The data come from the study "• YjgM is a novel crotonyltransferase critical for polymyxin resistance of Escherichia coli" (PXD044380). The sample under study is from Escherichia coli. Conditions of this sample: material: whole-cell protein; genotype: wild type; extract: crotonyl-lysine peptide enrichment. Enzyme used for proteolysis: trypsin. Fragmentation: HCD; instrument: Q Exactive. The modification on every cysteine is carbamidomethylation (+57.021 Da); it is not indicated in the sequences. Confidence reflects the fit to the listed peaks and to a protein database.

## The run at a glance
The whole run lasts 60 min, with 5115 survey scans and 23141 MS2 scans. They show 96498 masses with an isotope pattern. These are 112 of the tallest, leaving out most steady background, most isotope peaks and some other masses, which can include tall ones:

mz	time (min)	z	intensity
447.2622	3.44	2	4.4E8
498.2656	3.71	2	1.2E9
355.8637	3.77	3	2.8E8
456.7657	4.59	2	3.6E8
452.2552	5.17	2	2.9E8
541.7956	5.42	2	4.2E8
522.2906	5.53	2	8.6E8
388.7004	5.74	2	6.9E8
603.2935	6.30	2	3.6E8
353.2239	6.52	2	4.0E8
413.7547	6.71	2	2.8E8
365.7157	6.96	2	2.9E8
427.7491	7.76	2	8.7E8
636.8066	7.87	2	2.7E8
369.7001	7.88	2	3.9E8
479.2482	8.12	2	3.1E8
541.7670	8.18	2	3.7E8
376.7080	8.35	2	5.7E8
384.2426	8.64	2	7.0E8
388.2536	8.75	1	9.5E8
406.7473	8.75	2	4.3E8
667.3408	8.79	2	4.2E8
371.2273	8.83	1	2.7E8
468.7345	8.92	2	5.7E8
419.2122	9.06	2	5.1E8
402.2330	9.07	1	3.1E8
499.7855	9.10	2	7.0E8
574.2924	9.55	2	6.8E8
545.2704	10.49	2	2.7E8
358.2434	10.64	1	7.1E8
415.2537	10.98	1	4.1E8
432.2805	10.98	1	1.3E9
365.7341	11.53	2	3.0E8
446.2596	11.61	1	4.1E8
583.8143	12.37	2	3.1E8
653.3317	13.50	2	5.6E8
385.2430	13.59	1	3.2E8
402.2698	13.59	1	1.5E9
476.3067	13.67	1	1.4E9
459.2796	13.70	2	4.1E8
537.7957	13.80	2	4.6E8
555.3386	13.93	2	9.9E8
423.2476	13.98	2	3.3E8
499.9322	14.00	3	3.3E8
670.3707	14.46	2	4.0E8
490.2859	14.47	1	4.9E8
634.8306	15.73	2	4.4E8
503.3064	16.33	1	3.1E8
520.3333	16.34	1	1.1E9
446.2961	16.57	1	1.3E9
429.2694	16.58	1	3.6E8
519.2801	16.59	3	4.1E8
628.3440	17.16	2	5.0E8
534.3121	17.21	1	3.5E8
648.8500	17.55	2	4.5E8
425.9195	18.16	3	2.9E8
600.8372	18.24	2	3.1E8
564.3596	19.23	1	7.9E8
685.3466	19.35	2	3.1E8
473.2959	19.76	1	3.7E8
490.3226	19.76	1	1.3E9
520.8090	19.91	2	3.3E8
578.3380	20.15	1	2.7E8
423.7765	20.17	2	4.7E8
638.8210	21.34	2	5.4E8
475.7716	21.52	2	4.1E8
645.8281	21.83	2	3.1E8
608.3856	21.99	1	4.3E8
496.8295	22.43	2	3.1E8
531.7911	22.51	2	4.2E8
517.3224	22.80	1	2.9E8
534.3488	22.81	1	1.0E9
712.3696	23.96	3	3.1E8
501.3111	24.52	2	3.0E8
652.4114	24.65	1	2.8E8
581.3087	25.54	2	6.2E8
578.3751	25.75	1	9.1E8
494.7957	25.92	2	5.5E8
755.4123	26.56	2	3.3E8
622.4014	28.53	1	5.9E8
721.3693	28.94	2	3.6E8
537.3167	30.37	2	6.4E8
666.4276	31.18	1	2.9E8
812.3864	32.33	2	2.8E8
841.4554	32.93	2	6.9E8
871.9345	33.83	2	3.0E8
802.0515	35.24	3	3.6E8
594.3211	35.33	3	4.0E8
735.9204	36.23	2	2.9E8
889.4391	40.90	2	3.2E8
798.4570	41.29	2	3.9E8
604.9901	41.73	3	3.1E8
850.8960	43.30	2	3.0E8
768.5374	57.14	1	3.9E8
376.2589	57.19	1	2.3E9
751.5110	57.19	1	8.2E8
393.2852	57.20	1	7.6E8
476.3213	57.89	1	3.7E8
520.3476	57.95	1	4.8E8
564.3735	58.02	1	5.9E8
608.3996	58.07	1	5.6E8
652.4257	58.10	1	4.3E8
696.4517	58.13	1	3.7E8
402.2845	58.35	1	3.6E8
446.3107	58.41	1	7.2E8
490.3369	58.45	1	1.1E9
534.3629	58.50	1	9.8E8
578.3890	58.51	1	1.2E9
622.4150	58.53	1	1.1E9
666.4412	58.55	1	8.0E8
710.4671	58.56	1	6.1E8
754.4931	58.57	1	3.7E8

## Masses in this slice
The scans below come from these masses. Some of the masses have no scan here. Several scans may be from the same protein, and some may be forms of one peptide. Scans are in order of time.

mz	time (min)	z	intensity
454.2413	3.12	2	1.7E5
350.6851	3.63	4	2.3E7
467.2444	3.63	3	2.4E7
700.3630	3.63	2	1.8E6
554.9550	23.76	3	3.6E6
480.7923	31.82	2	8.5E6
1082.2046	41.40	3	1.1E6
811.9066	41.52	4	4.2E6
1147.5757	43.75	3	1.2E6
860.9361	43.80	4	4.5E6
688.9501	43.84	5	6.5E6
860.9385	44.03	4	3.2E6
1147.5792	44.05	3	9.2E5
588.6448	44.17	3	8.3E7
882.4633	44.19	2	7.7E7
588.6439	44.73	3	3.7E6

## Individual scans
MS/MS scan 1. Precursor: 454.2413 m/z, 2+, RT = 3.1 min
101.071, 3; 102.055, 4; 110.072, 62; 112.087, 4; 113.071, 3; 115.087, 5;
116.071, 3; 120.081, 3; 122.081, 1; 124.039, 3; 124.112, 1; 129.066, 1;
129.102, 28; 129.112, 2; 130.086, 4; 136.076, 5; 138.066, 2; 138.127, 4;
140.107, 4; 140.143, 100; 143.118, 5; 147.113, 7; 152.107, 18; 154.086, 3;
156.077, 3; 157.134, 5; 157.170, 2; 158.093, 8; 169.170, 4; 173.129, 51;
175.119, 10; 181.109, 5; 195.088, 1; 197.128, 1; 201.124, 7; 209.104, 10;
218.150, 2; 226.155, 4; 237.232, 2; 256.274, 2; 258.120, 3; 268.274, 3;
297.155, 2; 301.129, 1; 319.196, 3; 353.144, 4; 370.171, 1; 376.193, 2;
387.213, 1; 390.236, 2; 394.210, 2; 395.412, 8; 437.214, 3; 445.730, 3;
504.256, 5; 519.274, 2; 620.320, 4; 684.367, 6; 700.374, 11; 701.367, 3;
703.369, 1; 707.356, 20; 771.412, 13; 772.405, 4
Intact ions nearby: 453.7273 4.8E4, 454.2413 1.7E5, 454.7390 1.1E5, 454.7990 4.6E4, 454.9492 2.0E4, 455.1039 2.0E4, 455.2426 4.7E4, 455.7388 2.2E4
Possible peptides:
1) SLSTEATAK (prob. 99%)
Protein: Small ribosomal subunit protein uS15 (rpsO, P0ADZ4)
Fragment ions:
m/z 102.055: Imm-E
m/z 129.102: y1-H2O
m/z 130.086: y1-NH3
m/z 147.113: y1
m/z 173.129: a2
m/z 201.124: b2
m/z 218.150: y2
m/z 319.196: y3
m/z 390.236: y4
m/z 445.730: precursor-NH3^2+
m/z 519.274: y5
m/z 620.320: y6
m/z 707.356: y7

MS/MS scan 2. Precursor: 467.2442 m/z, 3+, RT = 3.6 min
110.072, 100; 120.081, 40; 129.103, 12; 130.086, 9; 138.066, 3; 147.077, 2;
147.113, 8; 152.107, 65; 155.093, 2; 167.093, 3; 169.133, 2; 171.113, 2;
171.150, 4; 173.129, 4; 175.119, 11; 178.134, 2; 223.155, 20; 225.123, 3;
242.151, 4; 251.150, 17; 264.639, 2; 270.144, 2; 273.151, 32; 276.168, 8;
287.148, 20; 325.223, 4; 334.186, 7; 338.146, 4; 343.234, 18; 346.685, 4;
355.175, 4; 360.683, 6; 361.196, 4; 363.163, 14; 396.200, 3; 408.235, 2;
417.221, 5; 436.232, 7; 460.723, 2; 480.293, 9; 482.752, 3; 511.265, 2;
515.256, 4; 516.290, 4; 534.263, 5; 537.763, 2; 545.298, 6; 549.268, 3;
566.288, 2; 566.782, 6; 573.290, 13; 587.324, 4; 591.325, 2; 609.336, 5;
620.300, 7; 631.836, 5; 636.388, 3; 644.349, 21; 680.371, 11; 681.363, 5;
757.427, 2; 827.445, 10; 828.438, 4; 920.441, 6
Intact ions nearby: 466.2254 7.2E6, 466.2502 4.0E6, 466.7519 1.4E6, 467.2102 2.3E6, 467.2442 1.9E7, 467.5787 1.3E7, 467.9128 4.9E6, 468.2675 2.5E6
Possible peptides:
1) HLQGHFAEHK[Crotonyl]K (prob. 90%)
Protein: Small ribosomal subunit protein uS15 (rpsO, P0ADZ4)
Fragment ions:
m/z 110.072: Imm-H
m/z 120.081: Imm-F
m/z 129.103: y1-H2O
m/z 130.086: y1-NH3
m/z 147.113: y1
m/z 223.155: a2
m/z 242.151: int LQ
m/z 251.150: b2
m/z 287.148: b5^2+
m/z 325.223: y2-H2O
m/z 334.186: int HK[Crotonyl]
m/z 338.146: int AEH
m/z 343.234: y2
m/z 360.683: b6^2+
m/z 361.196: b3-H2O
m/z 396.200: b7^2+
m/z 408.235: a4
m/z 436.232: b4
m/z 460.723: b8^2+
m/z 480.293: y3
m/z 482.752: y7^2+
m/z 511.265: y8^2+
m/z 545.298: a5
m/z 566.288: y9-H2O^2+
m/z 566.782: y9-NH3^2+
m/z 573.290: b5
m/z 591.325: y4-H2O
m/z 609.336: y4
m/z 631.836: y10^2+
m/z 680.371: y5
m/z 827.445: y6
m/z 920.441: b8

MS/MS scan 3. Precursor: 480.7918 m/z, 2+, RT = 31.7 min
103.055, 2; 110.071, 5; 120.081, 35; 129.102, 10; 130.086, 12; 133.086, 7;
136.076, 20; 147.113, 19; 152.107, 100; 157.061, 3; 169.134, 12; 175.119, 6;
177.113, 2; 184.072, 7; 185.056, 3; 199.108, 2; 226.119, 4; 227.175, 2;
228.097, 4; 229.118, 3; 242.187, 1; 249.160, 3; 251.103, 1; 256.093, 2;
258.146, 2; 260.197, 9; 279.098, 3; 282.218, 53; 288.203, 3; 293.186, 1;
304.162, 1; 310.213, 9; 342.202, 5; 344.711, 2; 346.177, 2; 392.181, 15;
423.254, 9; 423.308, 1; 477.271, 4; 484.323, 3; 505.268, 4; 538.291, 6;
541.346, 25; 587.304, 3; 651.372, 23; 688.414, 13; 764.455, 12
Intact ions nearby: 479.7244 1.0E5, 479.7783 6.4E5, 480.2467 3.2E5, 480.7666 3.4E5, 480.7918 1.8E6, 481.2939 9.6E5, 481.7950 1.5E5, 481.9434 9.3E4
Possible peptides:
1) K[Crotonyl]LLDYLK (prob. 50%)
2) K[Crotonyl]IIDYIK (prob. 50%)
Protein: Small ribosomal subunit protein uS15 (rpsO, P0ADZ4) (or a close relative)
Fragment ions (top candidate):
m/z 129.102: y1-H2O
m/z 130.086: y1-NH3
m/z 136.076: Imm-Y
m/z 147.113: y1
m/z 169.134: a1
m/z 242.187: y2-H2O
m/z 260.197: y2
m/z 282.218: a2
m/z 293.186: b2-NH3
m/z 310.213: b2
m/z 342.202: int LLD
m/z 392.181: int LDY
m/z 505.268: int LLDY
m/z 538.291: y4
m/z 651.372: y5
m/z 764.455: y6

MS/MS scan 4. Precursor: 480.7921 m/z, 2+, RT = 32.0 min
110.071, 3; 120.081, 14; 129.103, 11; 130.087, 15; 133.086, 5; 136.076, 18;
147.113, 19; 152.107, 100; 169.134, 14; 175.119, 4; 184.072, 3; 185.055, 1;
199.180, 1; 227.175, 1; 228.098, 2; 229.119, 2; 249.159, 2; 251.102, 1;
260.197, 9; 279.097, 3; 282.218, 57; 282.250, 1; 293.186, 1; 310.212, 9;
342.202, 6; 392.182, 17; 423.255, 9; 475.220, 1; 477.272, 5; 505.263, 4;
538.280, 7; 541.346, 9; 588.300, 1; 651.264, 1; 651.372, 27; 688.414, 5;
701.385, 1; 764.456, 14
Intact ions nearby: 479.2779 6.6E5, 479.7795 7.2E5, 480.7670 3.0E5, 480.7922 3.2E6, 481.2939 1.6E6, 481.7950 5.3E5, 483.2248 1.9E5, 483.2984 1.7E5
Possible peptides:
1) K[Crotonyl]LLDYLK (prob. 50%)
2) K[Crotonyl]IIDYIK (prob. 50%)
Protein: Small ribosomal subunit protein uS15 (rpsO, P0ADZ4) (or a close relative)
Fragment ions (top candidate):
m/z 129.103: y1-H2O
m/z 130.087: y1-NH3
m/z 136.076: Imm-Y
m/z 147.113: y1
m/z 169.134: a1
m/z 199.180: int LL-CO
m/z 227.175: int LL
m/z 229.119: int LD
m/z 251.102: int DY-CO
m/z 260.197: y2
m/z 279.097: int DY
m/z 282.218: a2
m/z 293.186: b2-NH3
m/z 310.212: b2
m/z 342.202: int LLD
m/z 392.182: int LDY
m/z 423.255: y3
m/z 505.263: int LLDY
m/z 651.372: y5
m/z 701.385: b5
m/z 764.456: y6

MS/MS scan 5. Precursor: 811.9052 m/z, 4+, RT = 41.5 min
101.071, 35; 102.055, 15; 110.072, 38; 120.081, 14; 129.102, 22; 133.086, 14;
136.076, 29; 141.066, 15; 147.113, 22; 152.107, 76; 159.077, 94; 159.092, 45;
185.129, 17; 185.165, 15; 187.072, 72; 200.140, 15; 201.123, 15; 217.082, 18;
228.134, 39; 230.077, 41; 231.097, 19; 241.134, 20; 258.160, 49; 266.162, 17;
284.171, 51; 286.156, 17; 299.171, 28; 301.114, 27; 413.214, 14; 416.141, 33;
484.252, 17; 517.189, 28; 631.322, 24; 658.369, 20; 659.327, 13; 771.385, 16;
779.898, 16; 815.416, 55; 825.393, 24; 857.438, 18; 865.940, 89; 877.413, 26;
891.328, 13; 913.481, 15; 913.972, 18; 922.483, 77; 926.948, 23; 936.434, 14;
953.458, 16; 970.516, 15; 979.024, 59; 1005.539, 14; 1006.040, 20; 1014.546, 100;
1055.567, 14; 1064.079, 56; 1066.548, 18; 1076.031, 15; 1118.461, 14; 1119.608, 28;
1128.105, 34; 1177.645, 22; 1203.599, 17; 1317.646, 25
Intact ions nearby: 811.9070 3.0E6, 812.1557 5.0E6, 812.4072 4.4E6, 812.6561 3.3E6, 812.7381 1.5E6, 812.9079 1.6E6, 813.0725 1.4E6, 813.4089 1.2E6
Possible peptides:
1) DANDTGSTEVQVALLTAQINHLQGHFAEHK (prob. 99%)
Protein: Small ribosomal subunit protein uS15 (rpsO, P0ADZ4)
Fragment ions:
m/z 101.071: Imm-Q
m/z 102.055: Imm-E
m/z 110.072: Imm-H
m/z 120.081: Imm-F
m/z 129.102: y1-H2O
m/z 147.113: y1
m/z 159.077: a2
m/z 185.129: int AL
m/z 187.072: b2
m/z 200.140: int VQ-CO
m/z 217.082: int DT
m/z 228.134: int VQ
m/z 230.077: int ND
m/z 231.097: int TE
m/z 266.162: y2-H2O
m/z 284.171: y2
m/z 299.171: int QVA
m/z 301.114: b3
m/z 413.214: y3
m/z 416.141: b4
m/z 484.252: y4
m/z 517.189: b5
m/z 631.322: y5
m/z 659.327: y11^2+
m/z 771.385: y13-NH3^2+
m/z 779.898: y13^2+
m/z 815.416: y14^2+
m/z 825.393: y7
m/z 865.940: y15^2+
m/z 891.328: b9
m/z 913.481: y16-H2O^2+
m/z 913.972: y16-NH3^2+
m/z 922.483: y16^2+
m/z 936.434: y8-NH3
m/z 953.458: y8
m/z 970.516: y17-NH3^2+
m/z 979.024: y17^2+
m/z 1005.539: y18-H2O^2+
m/z 1006.040: y18-H2O^2+ 13C
m/z 1014.546: y18^2+
m/z 1055.567: y19-NH3^2+
m/z 1064.079: y19^2+
m/z 1066.548: y9
m/z 1118.461: b11
m/z 1128.105: y20^2+
m/z 1177.645: y21^2+
m/z 1203.599: y10
m/z 1317.646: y11

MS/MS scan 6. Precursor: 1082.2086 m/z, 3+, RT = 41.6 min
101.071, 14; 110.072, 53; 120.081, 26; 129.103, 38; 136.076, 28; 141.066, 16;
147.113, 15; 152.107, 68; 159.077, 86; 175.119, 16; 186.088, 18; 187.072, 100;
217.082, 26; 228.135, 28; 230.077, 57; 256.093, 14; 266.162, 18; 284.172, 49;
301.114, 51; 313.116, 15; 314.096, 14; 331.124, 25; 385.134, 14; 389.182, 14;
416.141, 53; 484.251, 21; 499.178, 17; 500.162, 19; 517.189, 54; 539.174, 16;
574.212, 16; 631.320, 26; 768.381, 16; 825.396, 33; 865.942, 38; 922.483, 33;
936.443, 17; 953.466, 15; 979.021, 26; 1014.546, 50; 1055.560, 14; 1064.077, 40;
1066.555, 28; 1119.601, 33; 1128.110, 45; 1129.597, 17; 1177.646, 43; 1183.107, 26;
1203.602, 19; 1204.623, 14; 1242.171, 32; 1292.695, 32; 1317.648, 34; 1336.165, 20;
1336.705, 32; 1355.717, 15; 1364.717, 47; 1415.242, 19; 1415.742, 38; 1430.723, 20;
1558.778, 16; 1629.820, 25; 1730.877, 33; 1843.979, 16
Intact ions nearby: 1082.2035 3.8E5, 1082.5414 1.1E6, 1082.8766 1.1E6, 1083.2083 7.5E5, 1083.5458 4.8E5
The same neutral mass as scan 5, at another charge and at about the same time. Recurring here: that scan's y11, y15^2+, y16^2+, y17^2+, y18^2+, y19^2+, y20^2+ and y21^2+.
Possible peptides:
1) DANDTGSTEVQVALLTAQINHLQGHFAEHK (prob. 99%)
Protein: Small ribosomal subunit protein uS15 (rpsO, P0ADZ4)
Fragment ions:
m/z 101.071: Imm-Q
m/z 110.072: Imm-H
m/z 120.081: Imm-F
m/z 129.103: y1-H2O
m/z 147.113: y1
m/z 159.077: a2
m/z 186.088: int AN
m/z 187.072: b2
m/z 217.082: int DT
m/z 228.135: int VQ
m/z 230.077: int ND
m/z 266.162: y2-H2O
m/z 284.172: y2
m/z 301.114: b3
m/z 313.116: int NDT-H2O
m/z 331.124: int NDT
m/z 416.141: b4
m/z 484.251: y4
m/z 499.178: b5-H2O
m/z 500.162: b5-NH3
m/z 517.189: b5
m/z 574.212: b6
m/z 631.320: y5
m/z 768.381: y6
m/z 825.396: y7
m/z 865.942: y15^2+
m/z 922.483: y16^2+
m/z 936.443: y8-NH3
m/z 953.466: y8
m/z 979.021: y17^2+
m/z 1014.546: y18^2+
m/z 1055.560: y19-NH3^2+
m/z 1064.077: y19^2+
m/z 1066.555: y9
m/z 1119.601: y20-NH3^2+
m/z 1128.110: y20^2+
m/z 1177.646: y21^2+
m/z 1203.602: y10
m/z 1242.171: y22^2+
m/z 1292.695: y23^2+
m/z 1317.648: y11
m/z 1355.717: y25-H2O^2+
m/z 1364.717: y25^2+
m/z 1415.242: y26^2+
m/z 1415.742: y26^2+ 13C
m/z 1430.723: y12
m/z 1558.778: y13
m/z 1629.820: y14
m/z 1730.877: y15
m/z 1843.979: y16

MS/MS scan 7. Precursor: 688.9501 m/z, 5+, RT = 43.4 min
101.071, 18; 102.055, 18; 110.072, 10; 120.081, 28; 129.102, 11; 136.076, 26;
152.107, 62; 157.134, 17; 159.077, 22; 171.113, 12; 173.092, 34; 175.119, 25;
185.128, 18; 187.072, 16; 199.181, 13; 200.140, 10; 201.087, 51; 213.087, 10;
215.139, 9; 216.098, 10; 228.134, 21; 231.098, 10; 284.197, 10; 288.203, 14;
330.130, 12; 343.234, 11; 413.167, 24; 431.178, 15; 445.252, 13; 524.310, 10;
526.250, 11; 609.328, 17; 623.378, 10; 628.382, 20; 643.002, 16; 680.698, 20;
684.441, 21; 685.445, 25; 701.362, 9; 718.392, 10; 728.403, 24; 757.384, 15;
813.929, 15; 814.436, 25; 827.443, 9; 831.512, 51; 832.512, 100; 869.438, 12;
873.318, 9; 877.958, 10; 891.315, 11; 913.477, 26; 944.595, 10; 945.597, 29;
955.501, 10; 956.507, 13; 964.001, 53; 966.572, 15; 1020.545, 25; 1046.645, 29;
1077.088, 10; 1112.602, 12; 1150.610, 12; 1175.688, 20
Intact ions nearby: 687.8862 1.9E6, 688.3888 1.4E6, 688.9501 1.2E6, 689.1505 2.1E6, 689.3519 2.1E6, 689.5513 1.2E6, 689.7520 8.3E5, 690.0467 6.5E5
Possible peptides:
1) DANDTGSTEVQVALLTAQINHLQGHFAEHK[Crotonyl]K (prob. 45%)
2) DANDTGSTEVQVALLTAQINHLQGHFAEHKK[Crotonyl] (prob. 40%)
Protein: Small ribosomal subunit protein uS15 (rpsO, P0ADZ4)
Fragment ions (top candidate):
m/z 101.071: Imm-Q
m/z 102.055: Imm-E
m/z 110.072: Imm-H
m/z 120.081: Imm-F
m/z 129.102: y1-H2O
m/z 159.077: a2
m/z 187.072: b2
m/z 284.197: int VAL
m/z 343.234: y2
m/z 643.002: y16^3+
m/z 680.698: y17^3+
m/z 718.392: y18^3+
m/z 757.384: y12^2+
m/z 813.929: y13^2+
m/z 814.436: y13^2+ 13C
m/z 827.443: y6
m/z 869.438: y14-NH3^2+
m/z 873.318: b9-H2O
m/z 877.958: y14^2+
m/z 913.477: y15^2+
m/z 956.507: y25^3+
m/z 964.001: y16^2+
m/z 1020.545: y17^2+
m/z 1077.088: y18^2+
m/z 1112.602: y19^2+

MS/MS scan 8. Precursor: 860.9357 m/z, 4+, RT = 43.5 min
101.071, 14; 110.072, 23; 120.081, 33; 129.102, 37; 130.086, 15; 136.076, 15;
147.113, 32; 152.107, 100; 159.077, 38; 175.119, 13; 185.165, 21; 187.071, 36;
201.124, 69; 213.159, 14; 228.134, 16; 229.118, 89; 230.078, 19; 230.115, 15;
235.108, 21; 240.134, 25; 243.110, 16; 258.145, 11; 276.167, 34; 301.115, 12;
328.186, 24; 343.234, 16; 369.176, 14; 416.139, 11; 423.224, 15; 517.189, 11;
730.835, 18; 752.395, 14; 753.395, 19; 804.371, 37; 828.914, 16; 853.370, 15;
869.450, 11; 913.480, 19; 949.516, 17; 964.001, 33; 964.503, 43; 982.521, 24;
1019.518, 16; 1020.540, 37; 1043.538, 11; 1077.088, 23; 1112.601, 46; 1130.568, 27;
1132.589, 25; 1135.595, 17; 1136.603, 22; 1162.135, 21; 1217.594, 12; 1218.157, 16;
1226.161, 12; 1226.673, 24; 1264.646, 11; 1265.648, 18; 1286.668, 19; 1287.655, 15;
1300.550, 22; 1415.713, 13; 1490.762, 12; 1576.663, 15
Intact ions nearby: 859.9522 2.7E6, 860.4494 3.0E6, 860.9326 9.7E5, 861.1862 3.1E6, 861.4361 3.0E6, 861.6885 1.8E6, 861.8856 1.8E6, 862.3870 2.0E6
Against scan 6, this peptide measures about 196.11 Da heavier. Recurring here: scan 6's b2, b3, b4, b5 and y1. Moved by the same mass, divided by the ion's charge: that scan's y6 to 964.503 (y7 here), y15^2+ to 964.001 (y16^2+ here), y16^2+ to 1020.540 (y17^2+ here), y17^2+ to 1077.088 (y18^2+ here), y18^2+ to 1112.601 (y19^2+ here).
Possible peptides:
1) DANDTGSTEVQVALLTAQINHLQGHFAEHK[Crotonyl]K (prob. 90%)
Protein: Small ribosomal subunit protein uS15 (rpsO, P0ADZ4)
Fragment ions:
m/z 101.071: Imm-Q
m/z 110.072: Imm-H
m/z 120.081: Imm-F
m/z 129.102: y1-H2O
m/z 130.086: y1-NH3
m/z 147.113: y1
m/z 159.077: a2
m/z 187.071: b2
m/z 301.115: b3
m/z 343.234: y2
m/z 416.139: b4
m/z 517.189: b5
m/z 869.450: y14-NH3^2+
m/z 913.480: y15^2+
m/z 964.001: y16^2+
m/z 964.503: y7
m/z 1020.540: y17^2+
m/z 1077.088: y18^2+
m/z 1112.601: y19^2+
m/z 1162.135: y20^2+
m/z 1226.161: y21^2+
m/z 1226.673: y21^2+ 13C

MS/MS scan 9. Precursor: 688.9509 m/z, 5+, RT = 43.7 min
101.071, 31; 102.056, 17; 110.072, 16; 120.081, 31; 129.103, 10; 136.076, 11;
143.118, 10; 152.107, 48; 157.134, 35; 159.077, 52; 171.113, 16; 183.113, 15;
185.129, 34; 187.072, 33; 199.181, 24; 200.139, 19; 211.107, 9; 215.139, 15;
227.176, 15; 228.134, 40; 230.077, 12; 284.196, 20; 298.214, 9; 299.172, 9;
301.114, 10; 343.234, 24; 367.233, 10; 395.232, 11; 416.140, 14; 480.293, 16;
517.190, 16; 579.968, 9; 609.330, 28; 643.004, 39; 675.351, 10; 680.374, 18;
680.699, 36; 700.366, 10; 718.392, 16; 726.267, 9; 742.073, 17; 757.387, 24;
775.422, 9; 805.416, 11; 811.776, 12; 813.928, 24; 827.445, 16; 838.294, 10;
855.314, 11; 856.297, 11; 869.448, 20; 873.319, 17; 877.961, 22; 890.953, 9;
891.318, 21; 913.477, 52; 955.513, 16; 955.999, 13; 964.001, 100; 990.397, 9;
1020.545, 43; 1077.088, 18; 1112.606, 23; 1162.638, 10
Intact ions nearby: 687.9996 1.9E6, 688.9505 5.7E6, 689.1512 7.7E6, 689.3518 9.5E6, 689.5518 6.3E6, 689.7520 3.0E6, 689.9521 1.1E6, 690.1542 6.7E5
The same neutral mass as scan 8, at another charge and at about the same time. The peaks in common include scan 8's b4, b5, y2, y15^2+, y16^2+, y17^2+, y18^2+ and y19^2+.
Possible peptides:
1) DANDTGSTEVQVALLTAQINHLQGHFAEHK[Crotonyl]K (prob. 95%)
Protein: Small ribosomal subunit protein uS15 (rpsO, P0ADZ4)
Fragment ions:
m/z 101.071: Imm-Q
m/z 102.056: Imm-E
m/z 110.072: Imm-H
m/z 120.081: Imm-F
m/z 129.103: y1-H2O
m/z 143.118: int VA-CO
m/z 157.134: int AL-CO
m/z 159.077: a2
m/z 171.113: int VA
m/z 185.129: int AL
m/z 187.072: b2
m/z 199.181: int LL-CO
m/z 200.139: int VQ-CO
m/z 215.139: int LT
m/z 227.176: int LL
m/z 228.134: int VQ
m/z 230.077: int ND
m/z 284.196: int VAL
m/z 298.214: int ALL
m/z 299.172: int QVA
m/z 301.114: b3
m/z 343.234: y2
m/z 416.140: b4
m/z 480.293: y3
m/z 517.190: b5
m/z 609.330: y4
m/z 643.004: y16^3+
m/z 680.374: y5
m/z 680.699: y17^3+
m/z 700.366: y11^2+
m/z 718.392: y18^3+
m/z 742.073: y19^3+
m/z 757.387: y12^2+
m/z 805.416: y13-NH3^2+
m/z 813.928: y13^2+
m/z 827.445: y6
m/z 869.448: y14-NH3^2+
m/z 873.319: b9-H2O
m/z 877.961: y14^2+
m/z 913.477: y15^2+
m/z 964.001: y16^2+
m/z 990.397: b10
m/z 1020.545: y17^2+
m/z 1077.088: y18^2+
m/z 1112.606: y19^2+

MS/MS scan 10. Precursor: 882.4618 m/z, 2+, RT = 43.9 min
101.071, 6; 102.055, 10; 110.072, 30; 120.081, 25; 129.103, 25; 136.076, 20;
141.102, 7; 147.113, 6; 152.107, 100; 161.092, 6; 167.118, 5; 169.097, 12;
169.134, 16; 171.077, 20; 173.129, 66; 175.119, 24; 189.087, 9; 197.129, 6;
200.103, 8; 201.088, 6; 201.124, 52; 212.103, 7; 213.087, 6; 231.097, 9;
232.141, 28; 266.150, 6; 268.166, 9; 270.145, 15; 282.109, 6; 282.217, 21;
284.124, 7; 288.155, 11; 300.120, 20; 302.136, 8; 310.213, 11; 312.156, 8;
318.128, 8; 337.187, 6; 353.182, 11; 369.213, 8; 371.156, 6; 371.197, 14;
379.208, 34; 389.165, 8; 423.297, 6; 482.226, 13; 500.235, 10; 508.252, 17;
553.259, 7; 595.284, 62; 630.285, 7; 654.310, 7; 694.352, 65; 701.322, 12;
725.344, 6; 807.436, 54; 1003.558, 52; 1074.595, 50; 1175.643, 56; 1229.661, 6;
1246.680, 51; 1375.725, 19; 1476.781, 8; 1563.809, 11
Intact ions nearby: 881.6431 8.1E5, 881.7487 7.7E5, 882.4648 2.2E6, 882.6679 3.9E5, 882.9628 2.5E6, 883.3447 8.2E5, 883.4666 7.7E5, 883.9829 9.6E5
Relative to scan 1, the neutral mass is about 856.44 Da heavier. Recurring here: scan 1's b2. Shifted by that mass: scan 1's y1 to 1003.558 (y8 here), y2 to 1074.595 (y9 here), y3 to 1175.643 (y10 here), y4 to 1246.680 (y11 here), y5 to 1375.725 (y12 here).
Possible peptides:
1) SLSTEATAK[Crotonyl]IVSEFGR (prob. 99%)
Protein: Small ribosomal subunit protein uS15 (rpsO, P0ADZ4)
Fragment ions:
m/z 102.055: Imm-E
m/z 120.081: Imm-F
m/z 161.092: int ST-CO
m/z 171.077: int ST-H2O
m/z 173.129: a2
m/z 175.119: y1
m/z 189.087: int ST
m/z 201.088: int EA
m/z 201.124: b2
m/z 213.087: int TE-H2O
m/z 231.097: int TE
m/z 232.141: y2
m/z 268.166: int AK[Crotonyl]
m/z 270.145: b3-H2O
m/z 282.217: int K[Crotonyl]I-CO
m/z 284.124: int TEA-H2O
m/z 288.155: b3
m/z 300.120: int STE-H2O
m/z 302.136: int TEA
m/z 310.213: int K[Crotonyl]I
m/z 318.128: int STE
m/z 369.213: int TAK[Crotonyl]
m/z 371.197: b4-H2O
m/z 379.208: y3
m/z 389.165: int STEA
m/z 500.235: b5-H2O
m/z 508.252: y4
m/z 595.284: y5
m/z 694.352: y6
m/z 807.436: y7
m/z 1003.558: y8
m/z 1074.595: y9
m/z 1175.643: y10
m/z 1229.661: y11-NH3
m/z 1246.680: y11
m/z 1375.725: y12
m/z 1476.781: y13
m/z 1563.809: y14

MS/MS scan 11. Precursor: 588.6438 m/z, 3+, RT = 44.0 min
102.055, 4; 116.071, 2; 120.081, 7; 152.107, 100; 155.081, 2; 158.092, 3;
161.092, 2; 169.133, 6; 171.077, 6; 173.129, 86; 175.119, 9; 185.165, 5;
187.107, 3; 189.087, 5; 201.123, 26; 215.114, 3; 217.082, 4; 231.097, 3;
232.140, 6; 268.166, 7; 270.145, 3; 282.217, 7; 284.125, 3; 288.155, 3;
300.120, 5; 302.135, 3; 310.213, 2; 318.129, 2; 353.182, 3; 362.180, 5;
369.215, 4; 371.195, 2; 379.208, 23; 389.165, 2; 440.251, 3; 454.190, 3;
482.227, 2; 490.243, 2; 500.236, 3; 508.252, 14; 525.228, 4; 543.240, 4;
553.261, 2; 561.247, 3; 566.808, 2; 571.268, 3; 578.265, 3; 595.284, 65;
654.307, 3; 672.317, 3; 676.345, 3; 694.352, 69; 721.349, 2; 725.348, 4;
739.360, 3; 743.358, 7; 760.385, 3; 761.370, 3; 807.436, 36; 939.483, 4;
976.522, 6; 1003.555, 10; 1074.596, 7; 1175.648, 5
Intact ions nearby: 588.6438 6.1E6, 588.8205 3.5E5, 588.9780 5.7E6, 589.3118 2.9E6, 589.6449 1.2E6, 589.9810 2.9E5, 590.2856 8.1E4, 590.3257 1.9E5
The same neutral mass as scan 10, at another charge and at about the same time. Recurring here: that scan's y3, y4, y5, y6, y7, y8, y9 and y10.
Possible peptides:
1) SLSTEATAK[Crotonyl]IVSEFGR (prob. 99%)
Protein: Small ribosomal subunit protein uS15 (rpsO, P0ADZ4)
Fragment ions:
m/z 102.055: Imm-E
m/z 120.081: Imm-F
m/z 158.092: y1-NH3
m/z 161.092: int ST-CO
m/z 171.077: int ST-H2O
m/z 173.129: a2
m/z 175.119: y1
m/z 187.107: int VS
m/z 189.087: int ST
m/z 201.123: b2
m/z 215.114: y2-NH3
m/z 217.082: int SE
m/z 231.097: int TE
m/z 232.140: y2
m/z 268.166: int AK[Crotonyl]
m/z 270.145: b3-H2O
m/z 282.217: int K[Crotonyl]I-CO
m/z 284.125: int TEA-H2O
m/z 288.155: b3
m/z 300.120: int STE-H2O
m/z 302.135: int TEA
m/z 310.213: int K[Crotonyl]I
m/z 318.129: int STE
m/z 362.180: y3-NH3
m/z 369.215: int TAK[Crotonyl]
m/z 371.195: b4-H2O
m/z 379.208: y3
m/z 389.165: int STEA
m/z 440.251: int ATAK[Crotonyl]
m/z 490.243: y4-H2O
m/z 500.236: b5-H2O
m/z 508.252: y4
m/z 571.268: b6-H2O
m/z 595.284: y5
m/z 672.317: b7-H2O
m/z 676.345: y6-H2O
m/z 694.352: y6
m/z 743.358: b8-H2O
m/z 761.370: b8
m/z 807.436: y7
m/z 939.483: b9-H2O
m/z 1003.555: y8
m/z 1074.596: y9
m/z 1175.648: y10

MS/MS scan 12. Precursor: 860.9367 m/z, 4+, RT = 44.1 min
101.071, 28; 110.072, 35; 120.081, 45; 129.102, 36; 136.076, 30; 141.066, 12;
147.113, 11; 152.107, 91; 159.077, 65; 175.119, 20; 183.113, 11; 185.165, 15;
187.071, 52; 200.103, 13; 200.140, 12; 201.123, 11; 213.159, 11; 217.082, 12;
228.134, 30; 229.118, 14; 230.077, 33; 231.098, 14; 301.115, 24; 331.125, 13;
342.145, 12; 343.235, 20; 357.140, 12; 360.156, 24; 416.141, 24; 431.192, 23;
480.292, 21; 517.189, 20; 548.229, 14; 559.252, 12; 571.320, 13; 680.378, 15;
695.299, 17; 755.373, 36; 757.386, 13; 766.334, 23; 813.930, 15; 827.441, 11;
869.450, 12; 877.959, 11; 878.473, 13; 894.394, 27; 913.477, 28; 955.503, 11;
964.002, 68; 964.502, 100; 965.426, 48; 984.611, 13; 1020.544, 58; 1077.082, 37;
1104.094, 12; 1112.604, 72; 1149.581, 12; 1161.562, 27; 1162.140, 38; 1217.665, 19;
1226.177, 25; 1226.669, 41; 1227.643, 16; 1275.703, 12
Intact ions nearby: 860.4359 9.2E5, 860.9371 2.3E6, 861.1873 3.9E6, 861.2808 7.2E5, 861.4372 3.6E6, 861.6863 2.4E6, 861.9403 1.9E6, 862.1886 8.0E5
Same neutral mass as scan 9, in a different charge state and at about the same time. Shared peaks include that scan's y12^2+, y13^2+, y14^2+, y15^2+, y16^2+, y17^2+, y18^2+ and y19^2+.
Possible peptides:
1) DANDTGSTEVQVALLTAQINHLQGHFAEHK[Crotonyl]K (prob. 99%)
Protein: Small ribosomal subunit protein uS15 (rpsO, P0ADZ4)
Fragment ions:
m/z 101.071: Imm-Q
m/z 110.072: Imm-H
m/z 120.081: Imm-F
m/z 129.102: y1-H2O
m/z 147.113: y1
m/z 159.077: a2
m/z 187.071: b2
m/z 200.103: int AQ
m/z 200.140: int VQ-CO
m/z 201.123: int EV-CO
m/z 217.082: int DT
m/z 228.134: int VQ
m/z 229.118: int EV
m/z 230.077: int ND
m/z 231.098: int TE
m/z 301.115: b3
m/z 331.125: int NDT
m/z 343.235: y2
m/z 416.141: b4
m/z 480.292: y3
m/z 517.189: b5
m/z 680.378: y5
m/z 757.386: y12^2+
m/z 813.930: y13^2+
m/z 827.441: y6
m/z 869.450: y14-NH3^2+
m/z 877.959: y14^2+
m/z 913.477: y15^2+
m/z 964.002: y16^2+
m/z 964.502: y7
m/z 1020.544: y17^2+
m/z 1077.082: y18^2+
m/z 1104.094: y19-NH3^2+
m/z 1112.604: y19^2+
m/z 1149.581: y9
m/z 1162.140: y20^2+
m/z 1217.665: y21-NH3^2+
m/z 1226.177: y21^2+
m/z 1226.669: y21^2+ 13C
m/z 1275.703: y22^2+

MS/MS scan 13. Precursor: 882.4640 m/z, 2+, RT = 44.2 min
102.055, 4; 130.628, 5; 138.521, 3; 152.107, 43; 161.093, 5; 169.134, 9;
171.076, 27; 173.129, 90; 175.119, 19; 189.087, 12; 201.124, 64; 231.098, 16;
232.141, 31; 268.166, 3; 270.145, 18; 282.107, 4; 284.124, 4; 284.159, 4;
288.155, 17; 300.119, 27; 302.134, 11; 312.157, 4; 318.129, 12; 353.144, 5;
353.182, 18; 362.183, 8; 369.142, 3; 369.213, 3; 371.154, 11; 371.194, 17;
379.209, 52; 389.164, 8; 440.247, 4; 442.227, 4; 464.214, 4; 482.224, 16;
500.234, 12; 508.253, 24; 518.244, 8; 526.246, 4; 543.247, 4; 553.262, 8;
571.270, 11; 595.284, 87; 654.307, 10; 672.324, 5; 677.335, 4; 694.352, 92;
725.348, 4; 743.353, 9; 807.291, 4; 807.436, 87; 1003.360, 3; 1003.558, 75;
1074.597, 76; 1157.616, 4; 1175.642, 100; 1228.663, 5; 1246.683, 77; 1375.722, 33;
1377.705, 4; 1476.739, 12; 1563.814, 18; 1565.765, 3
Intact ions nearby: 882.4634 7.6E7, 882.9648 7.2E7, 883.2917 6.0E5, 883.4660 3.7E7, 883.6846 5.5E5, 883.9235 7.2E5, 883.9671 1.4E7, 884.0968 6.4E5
The same neutral mass as scan 11, in a different charge state and at about the same time. Recurring here: scan 11's y3, y4, y5, y6, y7, y8, y9 and y10.
Possible peptides:
1) SLSTEATAK[Crotonyl]IVSEFGR (prob. 99%)
Protein: Small ribosomal subunit protein uS15 (rpsO, P0ADZ4)
Fragment ions:
m/z 102.055: Imm-E
m/z 161.093: int ST-CO
m/z 171.076: int ST-H2O
m/z 173.129: a2
m/z 175.119: y1
m/z 189.087: int ST
m/z 201.124: b2
m/z 231.098: int TE
m/z 232.141: y2
m/z 268.166: int AK[Crotonyl]
m/z 270.145: b3-H2O
m/z 284.124: int TEA-H2O
m/z 288.155: b3
m/z 300.119: int STE-H2O
m/z 302.134: int TEA
m/z 318.129: int STE
m/z 362.183: y3-NH3
m/z 369.213: int TAK[Crotonyl]
m/z 371.194: b4-H2O
m/z 379.209: y3
m/z 389.164: int STEA
m/z 500.234: b5-H2O
m/z 508.253: y4
m/z 518.244: b5
m/z 571.270: b6-H2O
m/z 595.284: y5
m/z 672.324: b7-H2O
m/z 694.352: y6
m/z 743.353: b8-H2O
m/z 807.436: y7
m/z 1003.558: y8
m/z 1074.597: y9
m/z 1175.642: y10
m/z 1228.663: y11-H2O
m/z 1246.683: y11
m/z 1375.722: y12
m/z 1563.814: y14

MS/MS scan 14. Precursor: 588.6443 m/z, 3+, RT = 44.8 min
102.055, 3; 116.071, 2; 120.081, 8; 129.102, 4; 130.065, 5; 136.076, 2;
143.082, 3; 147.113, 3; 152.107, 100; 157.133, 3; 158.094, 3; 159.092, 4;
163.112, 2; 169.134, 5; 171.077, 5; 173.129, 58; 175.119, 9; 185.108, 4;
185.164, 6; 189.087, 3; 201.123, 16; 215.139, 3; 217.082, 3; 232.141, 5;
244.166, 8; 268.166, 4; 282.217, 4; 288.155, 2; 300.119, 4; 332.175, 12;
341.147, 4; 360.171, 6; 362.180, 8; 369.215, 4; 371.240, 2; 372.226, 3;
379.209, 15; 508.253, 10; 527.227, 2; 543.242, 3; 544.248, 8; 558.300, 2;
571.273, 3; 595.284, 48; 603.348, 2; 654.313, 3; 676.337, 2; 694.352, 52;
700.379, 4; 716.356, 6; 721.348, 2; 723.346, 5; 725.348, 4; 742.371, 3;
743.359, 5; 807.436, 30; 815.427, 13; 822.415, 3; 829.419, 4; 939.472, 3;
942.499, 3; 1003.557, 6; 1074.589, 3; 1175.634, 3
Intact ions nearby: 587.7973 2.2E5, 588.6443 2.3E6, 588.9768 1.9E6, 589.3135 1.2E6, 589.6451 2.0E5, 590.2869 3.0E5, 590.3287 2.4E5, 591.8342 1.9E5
Same precursor as scan 11. Recurring here: scan 11's y3, y4, y5, y6, y7, y8, y9 and y10.
Possible peptides:
1) SLSTEATAK[Crotonyl]IVSEFGR (prob. 99%)
Protein: Small ribosomal subunit protein uS15 (rpsO, P0ADZ4)
Fragment ions:
m/z 102.055: Imm-E
m/z 120.081: Imm-F
m/z 158.094: y1-NH3
m/z 171.077: int ST-H2O
m/z 173.129: a2
m/z 175.119: y1
m/z 189.087: int ST
m/z 201.123: b2
m/z 217.082: int SE
m/z 232.141: y2
m/z 268.166: int AK[Crotonyl]
m/z 288.155: b3
m/z 362.180: y3-NH3
m/z 369.215: int TAK[Crotonyl]
m/z 379.209: y3
m/z 508.253: y4
m/z 571.273: b6-H2O
m/z 595.284: y5
m/z 676.337: y6-H2O
m/z 694.352: y6
m/z 743.359: b8-H2O
m/z 807.436: y7
m/z 939.472: b9-H2O
m/z 1003.557: y8
m/z 1074.589: y9
m/z 1175.634: y10

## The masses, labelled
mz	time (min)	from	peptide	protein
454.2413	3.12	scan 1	SLSTEATAK	rpsO
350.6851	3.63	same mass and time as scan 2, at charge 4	HLQGHFAEHK[Crotonyl]K	rpsO
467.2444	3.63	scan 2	HLQGHFAEHK[Crotonyl]K	rpsO
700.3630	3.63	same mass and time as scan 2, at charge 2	HLQGHFAEHK[Crotonyl]K	rpsO
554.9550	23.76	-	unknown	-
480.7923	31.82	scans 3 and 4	K[Crotonyl]LLDYLK (I or L uncertain)	rpsO (or a close relative)
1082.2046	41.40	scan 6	DANDTGSTEVQVALLTAQINHLQGHFAEHK	rpsO
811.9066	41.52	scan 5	DANDTGSTEVQVALLTAQINHLQGHFAEHK	rpsO
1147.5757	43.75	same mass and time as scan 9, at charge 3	DANDTGSTEVQVALLTAQINHLQGHFAEHK[Crotonyl]K	rpsO
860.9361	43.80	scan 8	DANDTGSTEVQVALLTAQINHLQGHFAEHK[Crotonyl]K	rpsO
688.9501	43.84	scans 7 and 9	DANDTGSTEVQVALLTAQINHLQGHFAEHK[Crotonyl]K	rpsO
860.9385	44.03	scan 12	DANDTGSTEVQVALLTAQINHLQGHFAEHK[Crotonyl]K	rpsO
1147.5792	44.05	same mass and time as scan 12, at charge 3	DANDTGSTEVQVALLTAQINHLQGHFAEHK[Crotonyl]K	rpsO
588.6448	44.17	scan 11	SLSTEATAK[Crotonyl]IVSEFGR	rpsO
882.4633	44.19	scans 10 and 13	SLSTEATAK[Crotonyl]IVSEFGR	rpsO
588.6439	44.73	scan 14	SLSTEATAK[Crotonyl]IVSEFGR	rpsO

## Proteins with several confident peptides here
- Scans 1, 2, 3, 4, 5, 6, 7, 8, 9, 10, 11, 12, 13 and 14: 6 peptides of Small ribosomal subunit protein uS15 (rpsO, P0ADZ4). These scans cover residues 2-48 and 65-71 of its 89 residues. 1 of the peptides could also come from a close relative.